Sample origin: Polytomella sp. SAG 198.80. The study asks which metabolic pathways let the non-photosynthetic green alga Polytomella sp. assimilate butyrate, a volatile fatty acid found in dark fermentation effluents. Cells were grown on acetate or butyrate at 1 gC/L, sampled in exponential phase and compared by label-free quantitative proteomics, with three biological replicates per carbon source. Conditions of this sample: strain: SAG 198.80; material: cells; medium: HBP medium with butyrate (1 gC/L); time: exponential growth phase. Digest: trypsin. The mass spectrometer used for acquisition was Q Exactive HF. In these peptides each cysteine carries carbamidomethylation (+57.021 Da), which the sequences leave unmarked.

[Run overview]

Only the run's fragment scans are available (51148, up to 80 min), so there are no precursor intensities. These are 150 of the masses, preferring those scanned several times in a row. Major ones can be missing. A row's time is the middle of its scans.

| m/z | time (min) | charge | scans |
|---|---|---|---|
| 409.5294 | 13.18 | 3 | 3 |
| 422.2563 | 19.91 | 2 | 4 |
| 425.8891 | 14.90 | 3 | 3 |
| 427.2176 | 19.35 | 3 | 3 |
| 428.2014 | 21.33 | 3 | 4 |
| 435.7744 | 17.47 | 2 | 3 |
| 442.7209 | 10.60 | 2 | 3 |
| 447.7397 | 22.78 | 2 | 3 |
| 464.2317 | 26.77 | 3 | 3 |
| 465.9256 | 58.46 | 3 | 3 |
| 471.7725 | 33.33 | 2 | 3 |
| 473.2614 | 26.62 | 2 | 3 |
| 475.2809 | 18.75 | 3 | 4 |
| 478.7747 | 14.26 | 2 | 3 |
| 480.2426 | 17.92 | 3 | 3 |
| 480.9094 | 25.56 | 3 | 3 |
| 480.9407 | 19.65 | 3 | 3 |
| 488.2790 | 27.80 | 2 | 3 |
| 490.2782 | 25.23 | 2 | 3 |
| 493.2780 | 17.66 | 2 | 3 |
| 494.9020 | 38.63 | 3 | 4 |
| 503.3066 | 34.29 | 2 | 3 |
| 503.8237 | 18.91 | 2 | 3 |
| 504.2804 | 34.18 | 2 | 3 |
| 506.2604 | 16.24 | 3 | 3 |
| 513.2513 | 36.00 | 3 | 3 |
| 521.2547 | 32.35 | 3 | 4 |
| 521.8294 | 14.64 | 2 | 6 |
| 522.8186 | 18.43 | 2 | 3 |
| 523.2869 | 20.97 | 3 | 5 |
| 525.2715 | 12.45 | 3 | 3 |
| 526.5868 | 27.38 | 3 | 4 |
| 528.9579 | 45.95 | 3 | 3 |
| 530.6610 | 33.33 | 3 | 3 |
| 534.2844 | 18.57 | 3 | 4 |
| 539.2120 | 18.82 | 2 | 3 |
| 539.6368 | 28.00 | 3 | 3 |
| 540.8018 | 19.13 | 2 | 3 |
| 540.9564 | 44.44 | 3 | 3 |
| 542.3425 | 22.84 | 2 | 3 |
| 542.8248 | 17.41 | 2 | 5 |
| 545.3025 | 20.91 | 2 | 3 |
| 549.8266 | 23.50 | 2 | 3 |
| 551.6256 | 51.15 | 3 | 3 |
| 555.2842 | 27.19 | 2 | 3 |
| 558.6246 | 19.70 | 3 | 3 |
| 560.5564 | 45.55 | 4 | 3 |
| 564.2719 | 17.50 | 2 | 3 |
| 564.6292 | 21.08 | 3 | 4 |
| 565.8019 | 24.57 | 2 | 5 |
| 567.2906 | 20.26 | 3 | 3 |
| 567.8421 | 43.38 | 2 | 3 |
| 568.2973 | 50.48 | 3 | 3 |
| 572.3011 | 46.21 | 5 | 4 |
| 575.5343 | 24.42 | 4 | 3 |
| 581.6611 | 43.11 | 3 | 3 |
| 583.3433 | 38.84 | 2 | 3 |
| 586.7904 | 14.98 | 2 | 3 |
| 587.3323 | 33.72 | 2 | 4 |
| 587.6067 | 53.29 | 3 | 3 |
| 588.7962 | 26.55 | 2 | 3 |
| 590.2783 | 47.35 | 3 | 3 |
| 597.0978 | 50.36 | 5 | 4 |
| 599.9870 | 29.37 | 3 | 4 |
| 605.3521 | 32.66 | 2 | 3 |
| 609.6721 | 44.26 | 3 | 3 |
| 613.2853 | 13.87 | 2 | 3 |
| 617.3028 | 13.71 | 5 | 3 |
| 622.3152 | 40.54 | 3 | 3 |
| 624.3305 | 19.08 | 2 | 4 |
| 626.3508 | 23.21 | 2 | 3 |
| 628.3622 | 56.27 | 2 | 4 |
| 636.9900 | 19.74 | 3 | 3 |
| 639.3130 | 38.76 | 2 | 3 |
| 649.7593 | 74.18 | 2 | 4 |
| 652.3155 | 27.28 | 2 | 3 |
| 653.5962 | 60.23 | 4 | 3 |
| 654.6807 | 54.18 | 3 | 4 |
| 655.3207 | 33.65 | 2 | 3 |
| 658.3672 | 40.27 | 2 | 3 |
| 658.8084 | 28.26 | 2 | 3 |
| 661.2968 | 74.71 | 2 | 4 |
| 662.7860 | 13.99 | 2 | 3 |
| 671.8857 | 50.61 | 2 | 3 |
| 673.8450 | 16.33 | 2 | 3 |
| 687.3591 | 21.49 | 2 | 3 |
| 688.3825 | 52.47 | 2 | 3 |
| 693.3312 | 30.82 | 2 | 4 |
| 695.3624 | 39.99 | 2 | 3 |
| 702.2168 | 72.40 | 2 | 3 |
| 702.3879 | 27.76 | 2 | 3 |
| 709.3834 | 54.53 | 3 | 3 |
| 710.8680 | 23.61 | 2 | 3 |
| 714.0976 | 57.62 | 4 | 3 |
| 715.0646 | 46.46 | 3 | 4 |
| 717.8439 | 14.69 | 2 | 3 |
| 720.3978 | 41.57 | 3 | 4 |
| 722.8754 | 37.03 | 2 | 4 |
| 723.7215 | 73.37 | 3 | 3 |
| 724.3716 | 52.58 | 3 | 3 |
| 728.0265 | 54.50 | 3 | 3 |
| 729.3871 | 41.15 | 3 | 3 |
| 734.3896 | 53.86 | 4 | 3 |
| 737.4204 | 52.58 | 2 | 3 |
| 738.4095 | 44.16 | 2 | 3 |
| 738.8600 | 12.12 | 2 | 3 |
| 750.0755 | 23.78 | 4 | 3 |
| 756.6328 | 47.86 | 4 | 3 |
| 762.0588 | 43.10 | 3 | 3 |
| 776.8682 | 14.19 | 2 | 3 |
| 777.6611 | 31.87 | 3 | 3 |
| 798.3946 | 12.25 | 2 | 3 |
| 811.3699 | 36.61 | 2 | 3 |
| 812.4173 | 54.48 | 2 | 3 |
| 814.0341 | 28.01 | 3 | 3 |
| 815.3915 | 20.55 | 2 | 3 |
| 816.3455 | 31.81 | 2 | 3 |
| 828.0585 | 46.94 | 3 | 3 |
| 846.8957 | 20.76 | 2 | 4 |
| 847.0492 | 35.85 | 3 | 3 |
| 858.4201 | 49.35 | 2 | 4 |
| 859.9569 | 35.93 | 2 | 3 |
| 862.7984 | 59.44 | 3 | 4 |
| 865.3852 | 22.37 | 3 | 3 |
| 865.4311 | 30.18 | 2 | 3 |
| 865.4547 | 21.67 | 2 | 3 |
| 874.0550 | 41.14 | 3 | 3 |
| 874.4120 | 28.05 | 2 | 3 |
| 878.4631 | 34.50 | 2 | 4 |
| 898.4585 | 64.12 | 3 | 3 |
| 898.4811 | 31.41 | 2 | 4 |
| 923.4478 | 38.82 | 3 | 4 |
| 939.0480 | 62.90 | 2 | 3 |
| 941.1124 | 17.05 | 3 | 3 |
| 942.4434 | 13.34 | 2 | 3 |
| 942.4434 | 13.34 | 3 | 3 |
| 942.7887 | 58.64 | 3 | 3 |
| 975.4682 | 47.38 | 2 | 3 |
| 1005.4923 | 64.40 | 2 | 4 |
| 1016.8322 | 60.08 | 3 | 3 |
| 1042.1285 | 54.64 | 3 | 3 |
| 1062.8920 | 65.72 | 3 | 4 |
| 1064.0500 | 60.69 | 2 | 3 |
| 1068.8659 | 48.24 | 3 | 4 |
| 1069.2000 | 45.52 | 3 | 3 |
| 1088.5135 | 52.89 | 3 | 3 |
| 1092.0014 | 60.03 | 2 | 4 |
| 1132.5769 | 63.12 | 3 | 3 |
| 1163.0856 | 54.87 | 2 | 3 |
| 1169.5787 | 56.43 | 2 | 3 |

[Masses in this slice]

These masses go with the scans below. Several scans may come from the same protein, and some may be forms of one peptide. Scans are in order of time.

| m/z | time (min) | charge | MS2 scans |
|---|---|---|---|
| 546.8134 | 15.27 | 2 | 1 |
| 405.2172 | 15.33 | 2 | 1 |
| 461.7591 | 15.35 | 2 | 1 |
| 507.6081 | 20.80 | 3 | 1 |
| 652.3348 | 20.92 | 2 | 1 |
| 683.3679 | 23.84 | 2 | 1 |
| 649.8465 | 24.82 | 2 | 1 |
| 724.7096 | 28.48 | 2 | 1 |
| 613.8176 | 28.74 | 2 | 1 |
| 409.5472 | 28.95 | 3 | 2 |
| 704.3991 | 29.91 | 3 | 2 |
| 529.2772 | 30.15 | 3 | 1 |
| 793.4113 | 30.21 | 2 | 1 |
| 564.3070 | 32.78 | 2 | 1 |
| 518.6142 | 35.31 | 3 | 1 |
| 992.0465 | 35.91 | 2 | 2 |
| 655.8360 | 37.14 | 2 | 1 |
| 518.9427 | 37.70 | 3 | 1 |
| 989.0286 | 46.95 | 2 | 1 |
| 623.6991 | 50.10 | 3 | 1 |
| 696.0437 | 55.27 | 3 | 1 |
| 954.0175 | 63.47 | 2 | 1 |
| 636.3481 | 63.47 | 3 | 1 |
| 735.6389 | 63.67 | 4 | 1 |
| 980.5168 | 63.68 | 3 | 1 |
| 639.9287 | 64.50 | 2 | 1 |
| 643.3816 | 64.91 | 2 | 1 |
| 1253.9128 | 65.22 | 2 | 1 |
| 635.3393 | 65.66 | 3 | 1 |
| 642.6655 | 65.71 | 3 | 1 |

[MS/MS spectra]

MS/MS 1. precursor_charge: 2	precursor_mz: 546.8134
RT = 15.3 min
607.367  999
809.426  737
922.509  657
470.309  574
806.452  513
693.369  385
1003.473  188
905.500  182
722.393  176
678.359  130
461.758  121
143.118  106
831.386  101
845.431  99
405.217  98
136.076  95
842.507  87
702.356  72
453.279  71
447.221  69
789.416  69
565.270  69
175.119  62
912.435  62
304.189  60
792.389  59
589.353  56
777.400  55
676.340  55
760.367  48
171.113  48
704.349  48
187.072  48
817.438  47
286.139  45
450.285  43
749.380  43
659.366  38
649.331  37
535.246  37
Peak identities: y1 +R 175.12; y4 +PVV 470.31; y5 +H 607.37; y5^2 304.19; y6 +D 722.39; y7 +S 809.43; y7^2 405.22; y8 +L 922.51; y8^2 461.76; b2 +GI 171.11; y4-NH3 453.28; b7-H2O 702.36; a2 143.12
Candidates, best first:
1. GILSDHPVVR	0.99

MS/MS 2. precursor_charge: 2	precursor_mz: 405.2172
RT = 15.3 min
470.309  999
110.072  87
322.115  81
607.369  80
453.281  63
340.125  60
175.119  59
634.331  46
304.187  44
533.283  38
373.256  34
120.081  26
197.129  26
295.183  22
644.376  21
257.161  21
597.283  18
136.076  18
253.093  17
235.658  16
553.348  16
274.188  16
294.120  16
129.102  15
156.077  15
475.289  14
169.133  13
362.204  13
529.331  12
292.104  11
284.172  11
Against scan 1, the neutral mass is about 283.19 Da lighter. Recurring here: scan 1's y1, y4, y5 and y5^2.
Peak identities: y1 +R 175.12; y2 +V 274.19; y3 +V 373.26; y4 +P 470.31; y4^2 235.66; y5 +H 607.37; y5^2 304.19; b3 +SDH 340.13; y2-NH3 257.16; y4-NH3 453.28; b3-H2O 322.12; int(PV-CO) 169.13; int(PV) 197.13; int(DH) 253.09; Imm-H 110.07
Candidates, best first:
1. SDHPVVR	0.99

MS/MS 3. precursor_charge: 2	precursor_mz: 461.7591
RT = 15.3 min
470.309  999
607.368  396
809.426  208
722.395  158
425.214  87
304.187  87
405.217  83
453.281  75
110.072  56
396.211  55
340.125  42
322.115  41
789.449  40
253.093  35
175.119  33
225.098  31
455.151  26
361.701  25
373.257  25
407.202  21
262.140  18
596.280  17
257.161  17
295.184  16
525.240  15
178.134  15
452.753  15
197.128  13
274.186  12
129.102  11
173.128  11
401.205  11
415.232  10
Relative to scan 2, the neutral mass is about 113.08 Da heavier. Recurring here: scan 2's y1, y2, y3, y4, y5 and y5^2.
Peak identities: y1 +R 175.12; y2 +V 274.19; y3 +V 373.26; y4 +P 470.31; y5 +H 607.37; y5^2 304.19; y6 +D 722.40; y6^2 361.70; y7 +S 809.43; y7^2 405.22; y2-NH3 257.16; y4-NH3 453.28; y7-H2O^2 396.21; a2 173.13; parent-H2O^2 452.75; int(PV) 197.13; int(DH-CO) 225.10; int(DH) 253.09; int(SDH-H2O) 322.12; int(SDH) 340.13; Imm-H 110.07
Candidates, best first:
1. LSDHPVVR	0.99

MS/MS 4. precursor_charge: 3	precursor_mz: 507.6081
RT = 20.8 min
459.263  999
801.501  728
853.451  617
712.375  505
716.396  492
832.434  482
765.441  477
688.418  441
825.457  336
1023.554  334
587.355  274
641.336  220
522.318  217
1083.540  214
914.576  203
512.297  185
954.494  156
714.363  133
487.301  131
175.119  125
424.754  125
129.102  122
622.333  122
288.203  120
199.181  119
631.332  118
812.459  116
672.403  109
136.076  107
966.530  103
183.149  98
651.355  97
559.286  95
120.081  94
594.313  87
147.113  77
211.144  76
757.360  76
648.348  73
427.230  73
Peak identities: y1 +R 175.12; y2 +L 288.20; y4 +HS 512.30; y5 +E 641.34; y6 +A 712.38; y7 +I 825.46; y8 +E 954.49; y9 +E 1083.54; a2 199.18
Candidates, best first:
1. LIPNEEIAEHSLR	0.99

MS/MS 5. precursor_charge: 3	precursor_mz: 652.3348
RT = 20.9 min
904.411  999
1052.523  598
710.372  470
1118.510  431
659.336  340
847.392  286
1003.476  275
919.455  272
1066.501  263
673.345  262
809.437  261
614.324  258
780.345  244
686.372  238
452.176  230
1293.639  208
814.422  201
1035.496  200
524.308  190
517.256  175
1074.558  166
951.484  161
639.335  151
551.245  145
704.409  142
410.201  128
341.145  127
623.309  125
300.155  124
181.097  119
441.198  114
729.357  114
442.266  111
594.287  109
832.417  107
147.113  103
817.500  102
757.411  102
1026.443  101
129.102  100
Peak identities: none
Candidates, best first: no reliable match

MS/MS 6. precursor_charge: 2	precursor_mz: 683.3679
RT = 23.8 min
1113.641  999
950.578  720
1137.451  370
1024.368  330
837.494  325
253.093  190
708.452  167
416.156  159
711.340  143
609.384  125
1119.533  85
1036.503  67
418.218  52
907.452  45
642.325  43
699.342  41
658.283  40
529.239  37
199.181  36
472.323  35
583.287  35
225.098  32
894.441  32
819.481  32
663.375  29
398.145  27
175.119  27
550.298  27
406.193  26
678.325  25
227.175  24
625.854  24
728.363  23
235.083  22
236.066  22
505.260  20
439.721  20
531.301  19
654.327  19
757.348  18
Peak identities: y1 +R 175.12; y4 +ALL 472.32; y5 +H 609.38; y6 +V 708.45; y7 +E 837.49; y8 +L 950.58; y9 +Y 1113.64; y10^2 +H 625.85; b2 +DH 253.09; b3 +Y 416.16; b4 +L 529.24; b5 +E 658.28; b6 +V 757.35; y7-H2O 819.48; b2-H2O 235.08; b3-H2O 398.15; a2 225.10; int(LL-CO) 199.18; int(LL) 227.18
Candidates, best first:
1. DHYLEVHALLR	0.99

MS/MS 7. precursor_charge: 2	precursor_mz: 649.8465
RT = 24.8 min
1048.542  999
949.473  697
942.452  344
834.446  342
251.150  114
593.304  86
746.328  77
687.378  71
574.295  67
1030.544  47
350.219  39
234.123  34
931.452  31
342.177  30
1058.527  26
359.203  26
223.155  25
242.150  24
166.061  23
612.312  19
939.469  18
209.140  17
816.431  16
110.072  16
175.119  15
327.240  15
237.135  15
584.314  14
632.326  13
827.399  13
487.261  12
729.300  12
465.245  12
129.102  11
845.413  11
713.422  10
Peak identities: y1 +R 175.12; y3 +PS 359.20; y4 +Q 487.26; y5 +S 574.30; y6 +L 687.38; y7 +F 834.45; y8 +D 949.47; y9 +V 1048.54; y10^2 +H 593.30; b2 +LH 251.15; b3 +V 350.22; b4 +D 465.25; b5 +F 612.31; y3-NH3 342.18; y7-H2O 816.43; a2 223.16; int(HV-CO) 209.14; int(HV) 237.14; Imm-H 110.07
Candidates, best first:
1. LHVDFLSQPSR	0.99

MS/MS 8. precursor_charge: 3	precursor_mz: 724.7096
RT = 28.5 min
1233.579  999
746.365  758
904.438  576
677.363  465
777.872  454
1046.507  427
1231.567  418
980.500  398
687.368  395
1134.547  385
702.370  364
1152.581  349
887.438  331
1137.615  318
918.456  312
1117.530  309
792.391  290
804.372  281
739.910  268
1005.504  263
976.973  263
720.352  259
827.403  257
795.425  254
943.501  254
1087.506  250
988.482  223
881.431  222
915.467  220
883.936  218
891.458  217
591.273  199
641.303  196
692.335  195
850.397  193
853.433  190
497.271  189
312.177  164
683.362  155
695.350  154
Peak identities: y6 677.36; y7 +D 792.39; y8 +V 891.46; y9 +N 1005.50; y10 +E 1134.55; b16^2 853.43; y9-NH3 988.48
Candidates, best first:
1. LAHPVGIVSYENVDPNVGYK with an M+1 precursor	0.90

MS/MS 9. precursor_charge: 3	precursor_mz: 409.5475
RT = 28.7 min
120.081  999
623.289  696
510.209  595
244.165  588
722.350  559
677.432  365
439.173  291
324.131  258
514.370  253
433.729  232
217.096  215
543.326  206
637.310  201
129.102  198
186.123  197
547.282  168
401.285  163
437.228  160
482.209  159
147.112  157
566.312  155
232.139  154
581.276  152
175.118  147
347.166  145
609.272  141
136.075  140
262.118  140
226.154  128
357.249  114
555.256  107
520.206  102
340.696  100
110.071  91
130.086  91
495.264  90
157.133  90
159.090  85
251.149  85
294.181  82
Peak identities: y1 +K 147.11; y2 +P 244.17; y3 +L 357.25; y4 +W 543.33; y5^2 +H 340.70; y7^2 +AD 433.73; b2 +FN 262.12; y1-H2O 129.10; y1-NH3 130.09; y2-H2O 226.15; int(ADH) 324.13; int(HWL) 437.23; int(DHW) 439.17; int(ADHW) 510.21; Imm-H 110.07; Imm-F 120.08; Imm-W 159.09
Candidates, best first:
1. FNVADHWLPK	0.99

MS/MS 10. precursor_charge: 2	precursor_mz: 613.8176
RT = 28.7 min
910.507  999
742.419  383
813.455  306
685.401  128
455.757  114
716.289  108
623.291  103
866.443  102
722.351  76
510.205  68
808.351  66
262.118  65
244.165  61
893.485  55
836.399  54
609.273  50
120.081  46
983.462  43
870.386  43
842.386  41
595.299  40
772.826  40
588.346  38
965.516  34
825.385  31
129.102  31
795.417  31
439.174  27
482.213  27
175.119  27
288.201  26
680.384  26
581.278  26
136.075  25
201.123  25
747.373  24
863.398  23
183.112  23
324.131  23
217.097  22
Peak identities: y2 +PK 244.17; y5 +HWL 680.38; y6 +D 795.42; y7 +A 866.44; y8 +V 965.52; b2 +FN 262.12; b7 870.39; b8 +L 983.46; y1-H2O 129.10; a7 842.39; Imm-F 120.08
Candidates, best first:
1. FNVADHWLPK	0.90

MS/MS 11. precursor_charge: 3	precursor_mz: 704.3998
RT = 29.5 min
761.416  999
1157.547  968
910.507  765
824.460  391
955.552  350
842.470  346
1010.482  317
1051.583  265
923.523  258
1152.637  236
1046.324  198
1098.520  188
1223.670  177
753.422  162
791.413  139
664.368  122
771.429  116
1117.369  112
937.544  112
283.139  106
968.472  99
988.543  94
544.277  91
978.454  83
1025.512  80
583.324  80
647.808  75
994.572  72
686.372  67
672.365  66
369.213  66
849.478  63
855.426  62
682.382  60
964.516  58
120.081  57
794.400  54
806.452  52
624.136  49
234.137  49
Peak identities: y6 664.37; y7 +P 761.42; y9 +NI 988.54; b7 672.37; b8 +V 771.43; b9 +A 842.47; b10 +I 955.55; b8-H2O 753.42; b9-H2O 824.46; b10-H2O 937.54; int(PAN) 283.14; int(PPSYV) 544.28
Candidates, best first:
1. KSAALNSVAIPANIPPSYVAK	0.90

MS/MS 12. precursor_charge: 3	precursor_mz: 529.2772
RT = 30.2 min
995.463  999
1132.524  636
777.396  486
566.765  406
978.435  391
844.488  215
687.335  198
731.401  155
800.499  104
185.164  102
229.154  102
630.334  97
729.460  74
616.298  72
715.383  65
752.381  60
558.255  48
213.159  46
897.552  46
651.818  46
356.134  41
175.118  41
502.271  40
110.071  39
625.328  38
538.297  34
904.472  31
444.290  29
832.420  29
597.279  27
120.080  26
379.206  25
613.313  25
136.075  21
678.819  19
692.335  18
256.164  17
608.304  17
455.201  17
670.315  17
Peak identities: y1 +R 175.12; y4 +NNV 502.27; y5 +Q 630.33; y6 +F 777.40; y7 +W(diox) 995.46; y8 +H 1132.52; y8^2 566.77; y9^2 +V 616.30; y10^2 +A 651.82; y11^2 +A 687.34; b2 +VL 213.16; y7-NH3 978.44; y8-NH3^2 558.26; y11-NH3^2 678.82; a2 185.16; int(LAA) 256.16; int(HW(diox)) 356.13; int(AAVH) 379.21; int(VHW(diox)) 455.20; Imm-H 110.07; Imm-F 120.08
Candidates, best first:
1. VLAAVHW(diox)FQNNVR	0.90

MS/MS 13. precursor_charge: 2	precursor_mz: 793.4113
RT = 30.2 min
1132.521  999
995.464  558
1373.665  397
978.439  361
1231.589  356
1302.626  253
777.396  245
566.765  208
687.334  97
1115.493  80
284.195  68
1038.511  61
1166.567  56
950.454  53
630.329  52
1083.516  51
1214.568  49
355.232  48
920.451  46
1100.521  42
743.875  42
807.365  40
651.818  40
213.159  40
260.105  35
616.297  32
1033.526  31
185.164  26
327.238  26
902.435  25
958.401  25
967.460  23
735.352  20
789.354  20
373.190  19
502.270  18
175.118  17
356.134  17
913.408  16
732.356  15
Same neutral mass as scan 12, at another charge and at about the same time. Shared peaks include scan 12's y5, y6, y7, y8, y8^2, y9^2, y10^2 and y11^2.
Peak identities: y1 +R 175.12; y4 +NNV 502.27; y5 +Q 630.33; y6 +F 777.40; y7 +W(diox) 995.46; y8 +H 1132.52; y8^2 566.77; y9 +V 1231.59; y9^2 616.30; y10 +A 1302.63; y10^2 651.82; y11 +A 1373.67; y11^2 687.33; y12^2 +L 743.88; b2 +VL 213.16; b3 +A 284.20; b4 +A 355.23; y7-NH3 978.44; y8-NH3 1115.49; y9-NH3 1214.57; a2 185.16; a4 327.24; int(HW(diox)) 356.13
Candidates, best first:
1. VLAAVHW(diox)FQNNVR	0.90

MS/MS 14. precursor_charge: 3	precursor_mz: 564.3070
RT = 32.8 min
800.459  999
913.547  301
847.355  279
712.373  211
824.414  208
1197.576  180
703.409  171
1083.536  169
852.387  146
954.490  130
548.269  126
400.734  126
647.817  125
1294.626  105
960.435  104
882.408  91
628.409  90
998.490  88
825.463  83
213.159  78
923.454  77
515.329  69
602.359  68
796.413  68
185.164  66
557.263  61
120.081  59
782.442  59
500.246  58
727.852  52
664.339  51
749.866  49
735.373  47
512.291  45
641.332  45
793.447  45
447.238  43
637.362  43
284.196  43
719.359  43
Compared with scan 4, this peptide measures about 170.10 Da heavier. Recurring here: scan 4's y4, y5, y6, y7, y8 and y9.
Peak identities: y4 512.29; y5 +E 641.33; y6 +A 712.37; y7 +I 825.46; y8 +E 954.49; y9 +E 1083.54; y10 +N 1197.58; y11 +P 1294.63; y11^2 647.82; b3 +LGL 284.20
Candidates, best first:
1. LGLIPNEEIAEHSLR	0.99

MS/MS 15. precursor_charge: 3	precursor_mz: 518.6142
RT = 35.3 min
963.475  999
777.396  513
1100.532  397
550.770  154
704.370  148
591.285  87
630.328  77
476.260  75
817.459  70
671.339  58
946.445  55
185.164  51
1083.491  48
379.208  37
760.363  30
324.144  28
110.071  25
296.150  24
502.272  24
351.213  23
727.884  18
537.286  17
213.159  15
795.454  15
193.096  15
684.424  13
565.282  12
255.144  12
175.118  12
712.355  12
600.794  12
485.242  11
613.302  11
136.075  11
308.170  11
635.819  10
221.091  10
Against scan 13, this peptide measures about 31.99 Da lighter. Shared peaks include scan 13's b2, y1, y4, y5 and y6. Shifted by that mass, divided by the ion's charge: that scan's y7 to 963.48, y8 to 1100.53, y8^2 to 550.77, y10^2 to 635.82, y11^2 to 671.34.
Peak identities: y1 +R 175.12; y4 +NNV 502.27; y5 +Q 630.33; y6 +F 777.40; y7 +W 963.48; y8 +H 1100.53; y8^2 550.77; y10^2 +AV 635.82; y11^2 +A 671.34; y12^2 +L 727.88; b2 +VL 213.16; y4-NH3 485.24; y5-NH3 613.30; y6-NH3 760.36; y7-NH3 946.45; a2 185.16; int(HW-CO) 296.15; int(AVH) 308.17; int(HW) 324.14; int(AAVH) 379.21; Imm-H 110.07
Candidates, best first:
1. VLAAVHWFQNNVR	0.99

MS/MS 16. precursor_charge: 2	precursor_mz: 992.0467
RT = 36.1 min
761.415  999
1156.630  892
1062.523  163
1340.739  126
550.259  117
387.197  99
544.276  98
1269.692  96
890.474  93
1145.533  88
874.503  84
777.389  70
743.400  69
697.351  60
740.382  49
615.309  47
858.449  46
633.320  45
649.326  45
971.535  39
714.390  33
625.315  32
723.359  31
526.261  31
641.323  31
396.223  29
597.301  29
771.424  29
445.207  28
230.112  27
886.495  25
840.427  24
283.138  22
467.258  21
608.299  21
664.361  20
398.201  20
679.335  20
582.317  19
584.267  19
Against scan 11, this peptide measures about 128.10 Da lighter. The peaks in common include scan 11's y6 and y7. Moved by the same mass: that scan's b7 to 544.28 (b6 here).
Peak identities: y6 664.36; y7 +P 761.42; y8 +I 874.50; y11 +PAN 1156.63; y13 +AI 1340.74; b3 +SAA 230.11; b6 +LNS 544.28; b8 +VA 714.39; y7-H2O 743.40; y9-NH3 971.54; b6-H2O 526.26; b8-NH3 697.35; int(PAN) 283.14; int(IPAN) 396.22; int(PPSY) 445.21; int(PPSYVA) 615.31
Candidates, best first:
1. SAALNSVAIPANIPPSYVAK	0.90

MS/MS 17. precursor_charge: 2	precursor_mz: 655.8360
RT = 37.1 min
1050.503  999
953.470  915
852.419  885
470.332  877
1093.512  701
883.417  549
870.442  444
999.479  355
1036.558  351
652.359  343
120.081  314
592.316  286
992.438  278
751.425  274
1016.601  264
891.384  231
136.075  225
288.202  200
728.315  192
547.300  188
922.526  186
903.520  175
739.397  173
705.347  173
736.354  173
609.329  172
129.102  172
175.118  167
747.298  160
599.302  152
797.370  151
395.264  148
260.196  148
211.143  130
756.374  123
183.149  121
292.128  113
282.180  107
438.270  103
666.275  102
Peak identities: y1 +R 175.12; y2 +L 288.20; y6 705.35; y7 +F 852.42; y8 +T 953.47; y9 +P 1050.50; Imm-F 120.08
Candidates, best first:
1. FLPTFNTSDLR	0.85

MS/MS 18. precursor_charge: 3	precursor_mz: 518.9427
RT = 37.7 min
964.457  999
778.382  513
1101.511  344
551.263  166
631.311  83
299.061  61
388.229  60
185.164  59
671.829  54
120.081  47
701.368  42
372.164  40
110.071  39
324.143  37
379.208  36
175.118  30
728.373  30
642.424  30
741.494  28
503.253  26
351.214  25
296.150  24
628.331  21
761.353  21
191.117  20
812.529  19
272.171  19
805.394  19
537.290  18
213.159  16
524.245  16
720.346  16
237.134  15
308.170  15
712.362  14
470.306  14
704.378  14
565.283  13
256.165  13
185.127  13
Against scan 15, the neutral mass is about 0.99 Da heavier. The peaks in common include scan 15's b2 and y1. Moved by the same mass: scan 15's y4 to 503.25, y5 to 631.31, y6 to 778.38, y7 to 964.46, y8 to 1101.51.
Peak identities: y1 +R 175.12; y3 +NV 388.23; y4 +N(deam) 503.25; y5 +Q 631.31; y6 +F 778.38; y7 +W 964.46; y8 +H 1101.51; y8^2 551.26; y11^2 +AAV 671.83; y12^2 +L 728.37; b2 +VL 213.16; y6-NH3 761.35; a2 185.16; int(LA) 185.13; int(VH) 237.13; int(LAA) 256.17; int(HW-CO) 296.15; int(AVH) 308.17; int(HW) 324.14; int(AAVH) 379.21; Imm-H 110.07; Imm-F 120.08
Candidates, best first:
1. VLAAVHWFQN(deam)NVR	0.98

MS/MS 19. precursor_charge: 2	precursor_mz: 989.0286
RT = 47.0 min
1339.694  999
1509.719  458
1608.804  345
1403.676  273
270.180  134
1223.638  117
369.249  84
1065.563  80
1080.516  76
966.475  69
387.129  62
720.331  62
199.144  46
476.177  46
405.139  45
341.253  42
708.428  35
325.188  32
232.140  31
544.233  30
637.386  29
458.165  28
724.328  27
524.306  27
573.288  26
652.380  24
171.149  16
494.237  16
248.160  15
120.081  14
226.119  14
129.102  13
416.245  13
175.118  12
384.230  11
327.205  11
Peak identities: y2 +TK 248.16; y4 +YL 524.31; y5 +L 637.39; y6 +A 708.43; y11 1223.64; y16 1608.80; b2 +VV 199.14; b3 +A 270.18; b4 +V 369.25; y1-H2O 129.10; a2 171.15; a4 341.25
Candidates, best first:
1. VVAVVGGGDSAVEEALYLTK	0.99

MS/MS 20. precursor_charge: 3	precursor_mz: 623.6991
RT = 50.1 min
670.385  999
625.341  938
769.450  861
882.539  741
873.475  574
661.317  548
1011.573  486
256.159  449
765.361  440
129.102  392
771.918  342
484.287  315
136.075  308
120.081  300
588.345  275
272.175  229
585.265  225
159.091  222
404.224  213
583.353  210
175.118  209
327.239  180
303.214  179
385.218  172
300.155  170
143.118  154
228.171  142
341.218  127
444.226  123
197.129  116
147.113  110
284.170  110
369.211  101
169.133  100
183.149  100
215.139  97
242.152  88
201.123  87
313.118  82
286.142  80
Peak identities: y1 +K 147.11; y2 +H 284.17; y3 +T 385.22; y4 +V 484.29; y5 +V 583.35; y6 +S 670.39; y7 +V 769.45; y8 +L 882.54; y9 +E 1011.57; y14^2 771.92; b2 +VK 228.17; b3 +V 327.24; y1-H2O 129.10; int(VP-CO) 169.13; int(VP) 197.13; int(VT) 201.12; int(PTGL) 369.21; int(PTGLYE) 661.32; Imm-Y 136.08
Candidates, best first:
1. VKVPTGLYELVSVVTHK	0.99

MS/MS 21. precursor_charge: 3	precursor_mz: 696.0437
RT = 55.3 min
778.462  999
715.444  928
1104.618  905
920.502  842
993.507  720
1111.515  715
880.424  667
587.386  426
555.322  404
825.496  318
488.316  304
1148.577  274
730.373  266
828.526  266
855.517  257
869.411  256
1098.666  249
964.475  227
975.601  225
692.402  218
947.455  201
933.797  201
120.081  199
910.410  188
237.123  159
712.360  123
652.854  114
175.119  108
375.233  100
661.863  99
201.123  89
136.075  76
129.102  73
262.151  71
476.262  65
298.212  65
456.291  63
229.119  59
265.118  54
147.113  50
Peak identities: y1 +R 175.12; y2 +S 262.15; y3 +L 375.23; y4 +L 488.32; y5 +V 587.39; y6 +Q 715.44; y7 +L 828.53; y8 +F 975.60; b2 +VE 229.12; b8 869.41; b10 +IE 1111.52; y16-H2O^2 920.50; b9-H2O 964.48; a2 201.12; int(PKDIEF) 730.37; Imm-F 120.08
Candidates, best first:
1. VEDANPKDIEFLQVLLSR	0.99

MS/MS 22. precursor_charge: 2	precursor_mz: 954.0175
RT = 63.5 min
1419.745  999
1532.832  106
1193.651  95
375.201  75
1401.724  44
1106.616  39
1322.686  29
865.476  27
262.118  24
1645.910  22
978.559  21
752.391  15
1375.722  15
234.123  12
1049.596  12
Peak identities: y6 752.39; y7 +L 865.48; y8 +I 978.56; y9 +A 1049.60; y10 +G 1106.62; y11 +S 1193.65; y12 +E 1322.69; y15 +LLP 1645.91; b2 +NF 262.12; b3 +L 375.20; b13 1419.75; b14 +L 1532.83; a2 234.12
Candidates, best first:
1. NFLLPESGAILTYLAER	0.99

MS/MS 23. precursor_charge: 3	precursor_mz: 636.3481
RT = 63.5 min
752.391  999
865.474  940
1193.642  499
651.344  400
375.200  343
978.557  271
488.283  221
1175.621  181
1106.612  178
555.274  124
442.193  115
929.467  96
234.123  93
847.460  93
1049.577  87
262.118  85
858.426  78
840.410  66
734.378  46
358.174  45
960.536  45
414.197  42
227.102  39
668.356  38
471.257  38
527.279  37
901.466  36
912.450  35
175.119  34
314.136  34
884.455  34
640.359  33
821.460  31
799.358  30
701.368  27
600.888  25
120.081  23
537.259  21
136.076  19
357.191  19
Same neutral mass as scan 22, at another charge and at about the same time. Shared peaks include that scan's b2, b3, y6, y7, y8, y10 and y11.
Peak identities: y1 +R 175.12; y5 651.34; y6 +T 752.39; y7 +L 865.47; y8 +I 978.56; y10 +GA 1106.61; y11 +S 1193.64; b2 +NF 262.12; b3 +L 375.20; b4 +L 488.28; b8 858.43; b9 +A 929.47; y6-H2O 734.38; y7-H2O 847.46; y8-H2O 960.54; y11-H2O 1175.62; y13-H2O^2 701.37; b3-H2O 357.19; b3-NH3 358.17; b4-NH3 471.26; b8-H2O 840.41; b9-NH3 912.45; a2 234.12; int(PE) 227.10; int(PES) 314.14; int(PESGA) 442.19; int(PESGAI) 555.27; Imm-F 120.08; Imm-Y 136.08
Candidates, best first:
1. NFLLPESGAILTYLAER	0.95

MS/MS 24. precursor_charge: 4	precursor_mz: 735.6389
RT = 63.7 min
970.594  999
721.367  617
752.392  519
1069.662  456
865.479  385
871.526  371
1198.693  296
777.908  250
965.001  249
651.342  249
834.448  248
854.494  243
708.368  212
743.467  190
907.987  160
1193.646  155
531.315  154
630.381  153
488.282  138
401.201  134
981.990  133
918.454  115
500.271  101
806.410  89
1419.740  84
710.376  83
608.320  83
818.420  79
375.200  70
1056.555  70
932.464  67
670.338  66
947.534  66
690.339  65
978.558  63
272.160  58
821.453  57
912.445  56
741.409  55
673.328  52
Peak identities: y3 +AER 375.20; y4 +L 488.28; y5 +Y 651.34; y6 +T 752.39; y7 +L 865.48; y8 +I 978.56; y11 +SGA 1193.65; y13^2 +PE(na) 721.37; y14^2 +L 777.91; y15^2 +L 834.45; y16^2 +F 907.99; y17^2 +N 965.00; b13-NH3^2 741.41
Candidates, best first:
1. VPLLEDESKNFLLPESGAILTYLAER, carrying a sodium ion in place of a proton (+21.982 Da) at an undetermined site	0.40

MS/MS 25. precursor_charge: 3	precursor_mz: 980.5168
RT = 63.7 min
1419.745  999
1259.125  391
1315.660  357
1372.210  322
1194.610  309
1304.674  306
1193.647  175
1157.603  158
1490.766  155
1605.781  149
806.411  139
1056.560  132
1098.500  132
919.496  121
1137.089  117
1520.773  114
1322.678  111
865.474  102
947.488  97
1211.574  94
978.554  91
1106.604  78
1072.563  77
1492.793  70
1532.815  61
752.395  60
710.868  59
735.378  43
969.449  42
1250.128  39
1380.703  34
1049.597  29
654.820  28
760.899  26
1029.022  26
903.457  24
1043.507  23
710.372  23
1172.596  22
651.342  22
Compared with scan 23, this peptide measures about 1032.51 Da heavier. Recurring here: scan 23's y5, y6, y7, y8, y10 and y11. Moved by the same mass: that scan's b4 to 1520.77 (b13 here).
Peak identities: y5 651.34; y6 +T 752.40; y7 +L 865.47; y8 +I 978.55; y9 +A 1049.60; y10 +G 1106.60; y11 +S 1193.65; y12 +E 1322.68; y13 +P 1419.75; y13^2 710.37; y14 +L 1532.82; y20^2 1137.09; y21^2 +D 1194.61; y22^2 +E 1259.13; y23^2 +L 1315.66; y24^2 +L 1372.21; y25^3 +P 947.49; b13 1520.77; b13^2 760.90; y12-H2O 1304.67; y22-H2O^2 1250.13; b19-H2O^2 1029.02; a13 1492.79
Candidates, best first:
1. VPLLEDESKNFLLPESGAILTYLAER with a sodium ion in place of a proton (+21.982 Da); the site is not settled	0.90

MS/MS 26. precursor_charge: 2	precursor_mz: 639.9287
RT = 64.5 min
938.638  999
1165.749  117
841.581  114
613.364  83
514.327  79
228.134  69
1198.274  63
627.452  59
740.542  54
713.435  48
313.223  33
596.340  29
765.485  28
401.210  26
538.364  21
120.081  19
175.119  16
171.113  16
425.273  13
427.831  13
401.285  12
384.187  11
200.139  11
Peak identities: y1 +R 175.12; y3 +IL 401.29; y5 +LL 627.45; y6 +L 740.54; y7 +T 841.58; y8 +P 938.64; y11 +GGL 1165.75; b2 +IG 171.11; b3 +G 228.13; b8 765.49; a3 200.14; int(LPTL) 425.27
Candidates, best first:
1. IGGLPTLLLILR	0.99

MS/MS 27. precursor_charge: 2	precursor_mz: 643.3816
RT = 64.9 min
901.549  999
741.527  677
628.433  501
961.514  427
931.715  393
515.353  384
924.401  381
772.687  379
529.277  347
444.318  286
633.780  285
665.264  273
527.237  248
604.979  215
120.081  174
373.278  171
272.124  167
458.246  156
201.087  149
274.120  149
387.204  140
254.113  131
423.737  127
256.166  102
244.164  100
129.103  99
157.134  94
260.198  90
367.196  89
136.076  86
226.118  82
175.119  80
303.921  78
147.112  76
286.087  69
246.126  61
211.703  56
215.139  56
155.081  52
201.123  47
Peak identities: y1 +K 147.11; y2 +L 260.20; y3 +L 373.28; y4 +A 444.32; y5 +A 515.35; y6 +L 628.43; y7 +L 741.53; y8 +C 901.55; b2 +EA 201.09; b3 +A 272.12; y1-H2O 129.10; b3-H2O 254.11; b4-H2O 367.20; b5-H2O 527.24; int(LC-CO) 246.13; int(AAL) 256.17; int(LC) 274.12; int(LCL) 387.20; int(ALCL) 458.25
Candidates, best first:
1. EAALCLLAALLK	0.99

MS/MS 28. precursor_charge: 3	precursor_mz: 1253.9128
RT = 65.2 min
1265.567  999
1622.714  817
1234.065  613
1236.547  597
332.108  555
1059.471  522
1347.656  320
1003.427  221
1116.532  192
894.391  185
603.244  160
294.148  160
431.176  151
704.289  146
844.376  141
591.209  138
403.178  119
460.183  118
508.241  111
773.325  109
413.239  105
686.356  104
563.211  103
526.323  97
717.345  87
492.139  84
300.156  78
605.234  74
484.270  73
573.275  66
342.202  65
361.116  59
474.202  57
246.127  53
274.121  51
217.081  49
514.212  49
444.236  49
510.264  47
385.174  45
Peak identities: y2 +M(ox)K 294.15; y4 +VD 508.24; y7 +RDD 894.39; y20^2 1265.57; b2 +TD 217.08; b3 +D 332.11; b4 +V 431.18; b5 +C 591.21; b6 +I 704.29; b9 +ADL 1003.43; b10 +L 1116.53; y10-CH4SO 1236.55; a5 563.21; int(IAD) 300.16; int(DLL) 342.20; int(ACE) 361.12; int(IADL) 413.24; int(CIAD) 460.18; int(IACE) 474.20
Candidates, best first:
1. TDDVCIADLLIACELEQLCLLNYERDDVDM(ox)K with an M+1 precursor	0.90

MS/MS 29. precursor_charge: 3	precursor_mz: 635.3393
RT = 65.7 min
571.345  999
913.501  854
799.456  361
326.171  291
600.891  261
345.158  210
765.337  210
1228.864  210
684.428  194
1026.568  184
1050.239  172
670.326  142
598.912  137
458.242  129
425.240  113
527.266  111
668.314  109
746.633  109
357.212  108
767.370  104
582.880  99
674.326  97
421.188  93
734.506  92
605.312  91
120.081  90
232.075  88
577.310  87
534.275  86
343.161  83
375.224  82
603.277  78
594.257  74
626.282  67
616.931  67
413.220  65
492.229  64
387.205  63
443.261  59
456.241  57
Peak identities: y3 +EVK 375.22; y5 +PV 571.35; y6 +L 684.43; y7 +D 799.46; y8 +N 913.50; b2 +AC 232.08; b3 +L 345.16; b4 +L 458.24; b5 +F 605.31; b6 +C 765.34; y3-H2O 357.21; int(DLP) 326.17; int(LND) 343.16; int(CLL) 387.21; int(LFC) 421.19; int(DLPV) 425.24; int(CLLF) 534.28; Imm-F 120.08
Candidates, best first:
1. ACLLFCLLNDLPVEVK	0.99

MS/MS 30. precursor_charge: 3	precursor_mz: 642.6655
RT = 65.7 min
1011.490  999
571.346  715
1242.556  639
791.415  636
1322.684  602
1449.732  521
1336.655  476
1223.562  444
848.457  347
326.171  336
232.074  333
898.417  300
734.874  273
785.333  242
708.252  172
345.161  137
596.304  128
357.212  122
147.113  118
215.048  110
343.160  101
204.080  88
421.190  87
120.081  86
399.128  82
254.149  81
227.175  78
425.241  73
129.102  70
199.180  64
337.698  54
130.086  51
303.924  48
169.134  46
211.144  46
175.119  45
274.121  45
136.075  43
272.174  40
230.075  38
Peak identities: y1 +K 147.11; y5 571.35; y12^2 734.87; y13^2 +L 791.42; b2 +AC 232.07; b3 +L 345.16; b10 1242.56; y1-H2O 129.10; y1-NH3 130.09; y3-H2O 357.21; a2 204.08; int(PVE) 326.17; int(LFC) 421.19; int(PVEV) 425.24; Imm-F 120.08
Candidates, best first:
1. ACLLFCLLNDLPVEVK + a sodium ion in place of a proton (+21.982 Da) (site open)	0.40

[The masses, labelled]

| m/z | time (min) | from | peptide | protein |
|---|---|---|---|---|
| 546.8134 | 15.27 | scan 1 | GILSDHPVVR | GST N-terminal domain-containing protein (A0A7S0VEM9) |
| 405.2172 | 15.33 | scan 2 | SDHPVVR | GST N-terminal domain-containing protein (A0A7S0VEM9) |
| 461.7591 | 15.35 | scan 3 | LSDHPVVR | GST N-terminal domain-containing protein (A0A7S0VEM9) |
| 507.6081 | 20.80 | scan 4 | LIPNEEIAEHSLR | GST N-terminal domain-containing protein (A0A7S0VEM9) |
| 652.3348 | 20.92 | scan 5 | unlabelled | - |
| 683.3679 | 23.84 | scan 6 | DHYLEVHALLR | GST N-terminal domain-containing protein (A0A7S0VEM9) |
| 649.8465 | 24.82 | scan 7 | LHVDFLSQPSR | GST N-terminal domain-containing protein (A0A7S0VEM9) |
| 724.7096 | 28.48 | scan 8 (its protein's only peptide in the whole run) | LAHPVGIVSYENVDPNVGYK with an M+1 precursor | Nudix hydrolase domain-containing protein (A0A7S0VQX4) (rests on one peptide) |
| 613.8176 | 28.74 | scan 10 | FNVADHWLPK | GST N-terminal domain-containing protein (A0A7S0VEM9) |
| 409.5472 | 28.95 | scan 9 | FNVADHWLPK | GST N-terminal domain-containing protein (A0A7S0VEM9) |
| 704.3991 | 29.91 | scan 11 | KSAALNSVAIPANIPPSYVAK | GST N-terminal domain-containing protein (A0A7S0VEM9) |
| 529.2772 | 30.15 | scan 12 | VLAAVHW(diox)FQNNVR | GST N-terminal domain-containing protein (A0A7S0VEM9) |
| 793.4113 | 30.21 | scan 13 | VLAAVHW(diox)FQNNVR | GST N-terminal domain-containing protein (A0A7S0VEM9) |
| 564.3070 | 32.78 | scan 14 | LGLIPNEEIAEHSLR | GST N-terminal domain-containing protein (A0A7S0VEM9) |
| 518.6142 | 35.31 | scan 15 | VLAAVHWFQNNVR | GST N-terminal domain-containing protein (A0A7S0VEM9) |
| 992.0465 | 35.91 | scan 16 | SAALNSVAIPANIPPSYVAK | GST N-terminal domain-containing protein (A0A7S0VEM9) |
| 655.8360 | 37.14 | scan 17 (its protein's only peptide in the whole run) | FLPTFNTSDLR | Nudix hydrolase domain-containing protein (A0A7S0VQX4) (rests on one peptide) |
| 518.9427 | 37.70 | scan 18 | VLAAVHWFQN(deam)NVR | GST N-terminal domain-containing protein (A0A7S0VEM9) |
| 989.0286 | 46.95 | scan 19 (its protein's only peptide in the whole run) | VVAVVGGGDSAVEEALYLTK | FAD/NAD(P)-binding domain-containing protein (A0A7S0YP33) (rests on one peptide) |
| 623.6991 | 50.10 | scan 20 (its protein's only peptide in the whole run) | VKVPTGLYELVSVVTHK | ubiquitinyl hydrolase 1 (A0A7S0VV50) (rests on one peptide) |
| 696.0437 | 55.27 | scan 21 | VEDANPKDIEFLQVLLSR | Uncharacterized protein (A0A7S0V0L4) |
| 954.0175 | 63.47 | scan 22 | NFLLPESGAILTYLAER | GST N-terminal domain-containing protein (A0A7S0VEM9) |
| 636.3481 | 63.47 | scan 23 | NFLLPESGAILTYLAER | GST N-terminal domain-containing protein (A0A7S0VEM9) |
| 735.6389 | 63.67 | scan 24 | VPLLEDESKNFLLPESGAILTYLAER with a sodium ion in place of a proton (+21.982 Da); the site is not settled (only a guess) | GST N-terminal domain-containing protein (A0A7S0VEM9), if the peptide is right |
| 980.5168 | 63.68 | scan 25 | VPLLEDESKNFLLPESGAILTYLAER + a sodium ion in place of a proton (+21.982 Da) (site open) | GST N-terminal domain-containing protein (A0A7S0VEM9) |
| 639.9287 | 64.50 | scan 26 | IGGLPTLLLILR | Nucleotide exchange factor Fes1 domain-containing protein (A0A7S0VY40) |
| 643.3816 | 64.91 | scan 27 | EAALCLLAALLK | Nucleotide exchange factor Fes1 domain-containing protein (A0A7S0VY40) |
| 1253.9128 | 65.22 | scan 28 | TDDVCIADLLIACELEQLCLLNYERDDVDM(ox)K with an M+1 precursor | GST N-terminal domain-containing protein (A0A7S0VEM9) |
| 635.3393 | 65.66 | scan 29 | ACLLFCLLNDLPVEVK | GST N-terminal domain-containing protein (A0A7S0VEM9) |
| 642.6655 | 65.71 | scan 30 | ACLLFCLLNDLPVEVK with a sodium ion in place of a proton (+21.982 Da) (unlocalised) (only a guess) | GST N-terminal domain-containing protein (A0A7S0VEM9), if the peptide is right |

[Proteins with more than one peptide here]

- Scans 1, 2, 3, 4, 6, 7, 9, 10, 11, 12, 13, 14, 15, 16, 18, 22, 23, 25, 28 and 29: 15 peptides of GST N-terminal domain-containing protein (PPAR00522_LOCUS17437, A0A7S0VEM9, Polytomella parva). These scans cover residues 5-31, 54-89, 97-109, 125-139, 169-209 and 250-281 of its 282 residues. Scans 24 and 30 may belong here too.
- Scans 8 and 17: 2 peptides of Nudix hydrolase domain-containing protein (PPAR00522_LOCUS22463, A0A7S0VQX4, Polytomella parva). These scans cover residues 124-134 and 296-315 of its 397 residues.
- Scans 26 and 27: 2 peptides of Nucleotide exchange factor Fes1 domain-containing protein (PPAR00522_LOCUS22437, A0A7S0VY40, Polytomella parva). These scans cover residues 99-110 and 353-364 of its 526 residues.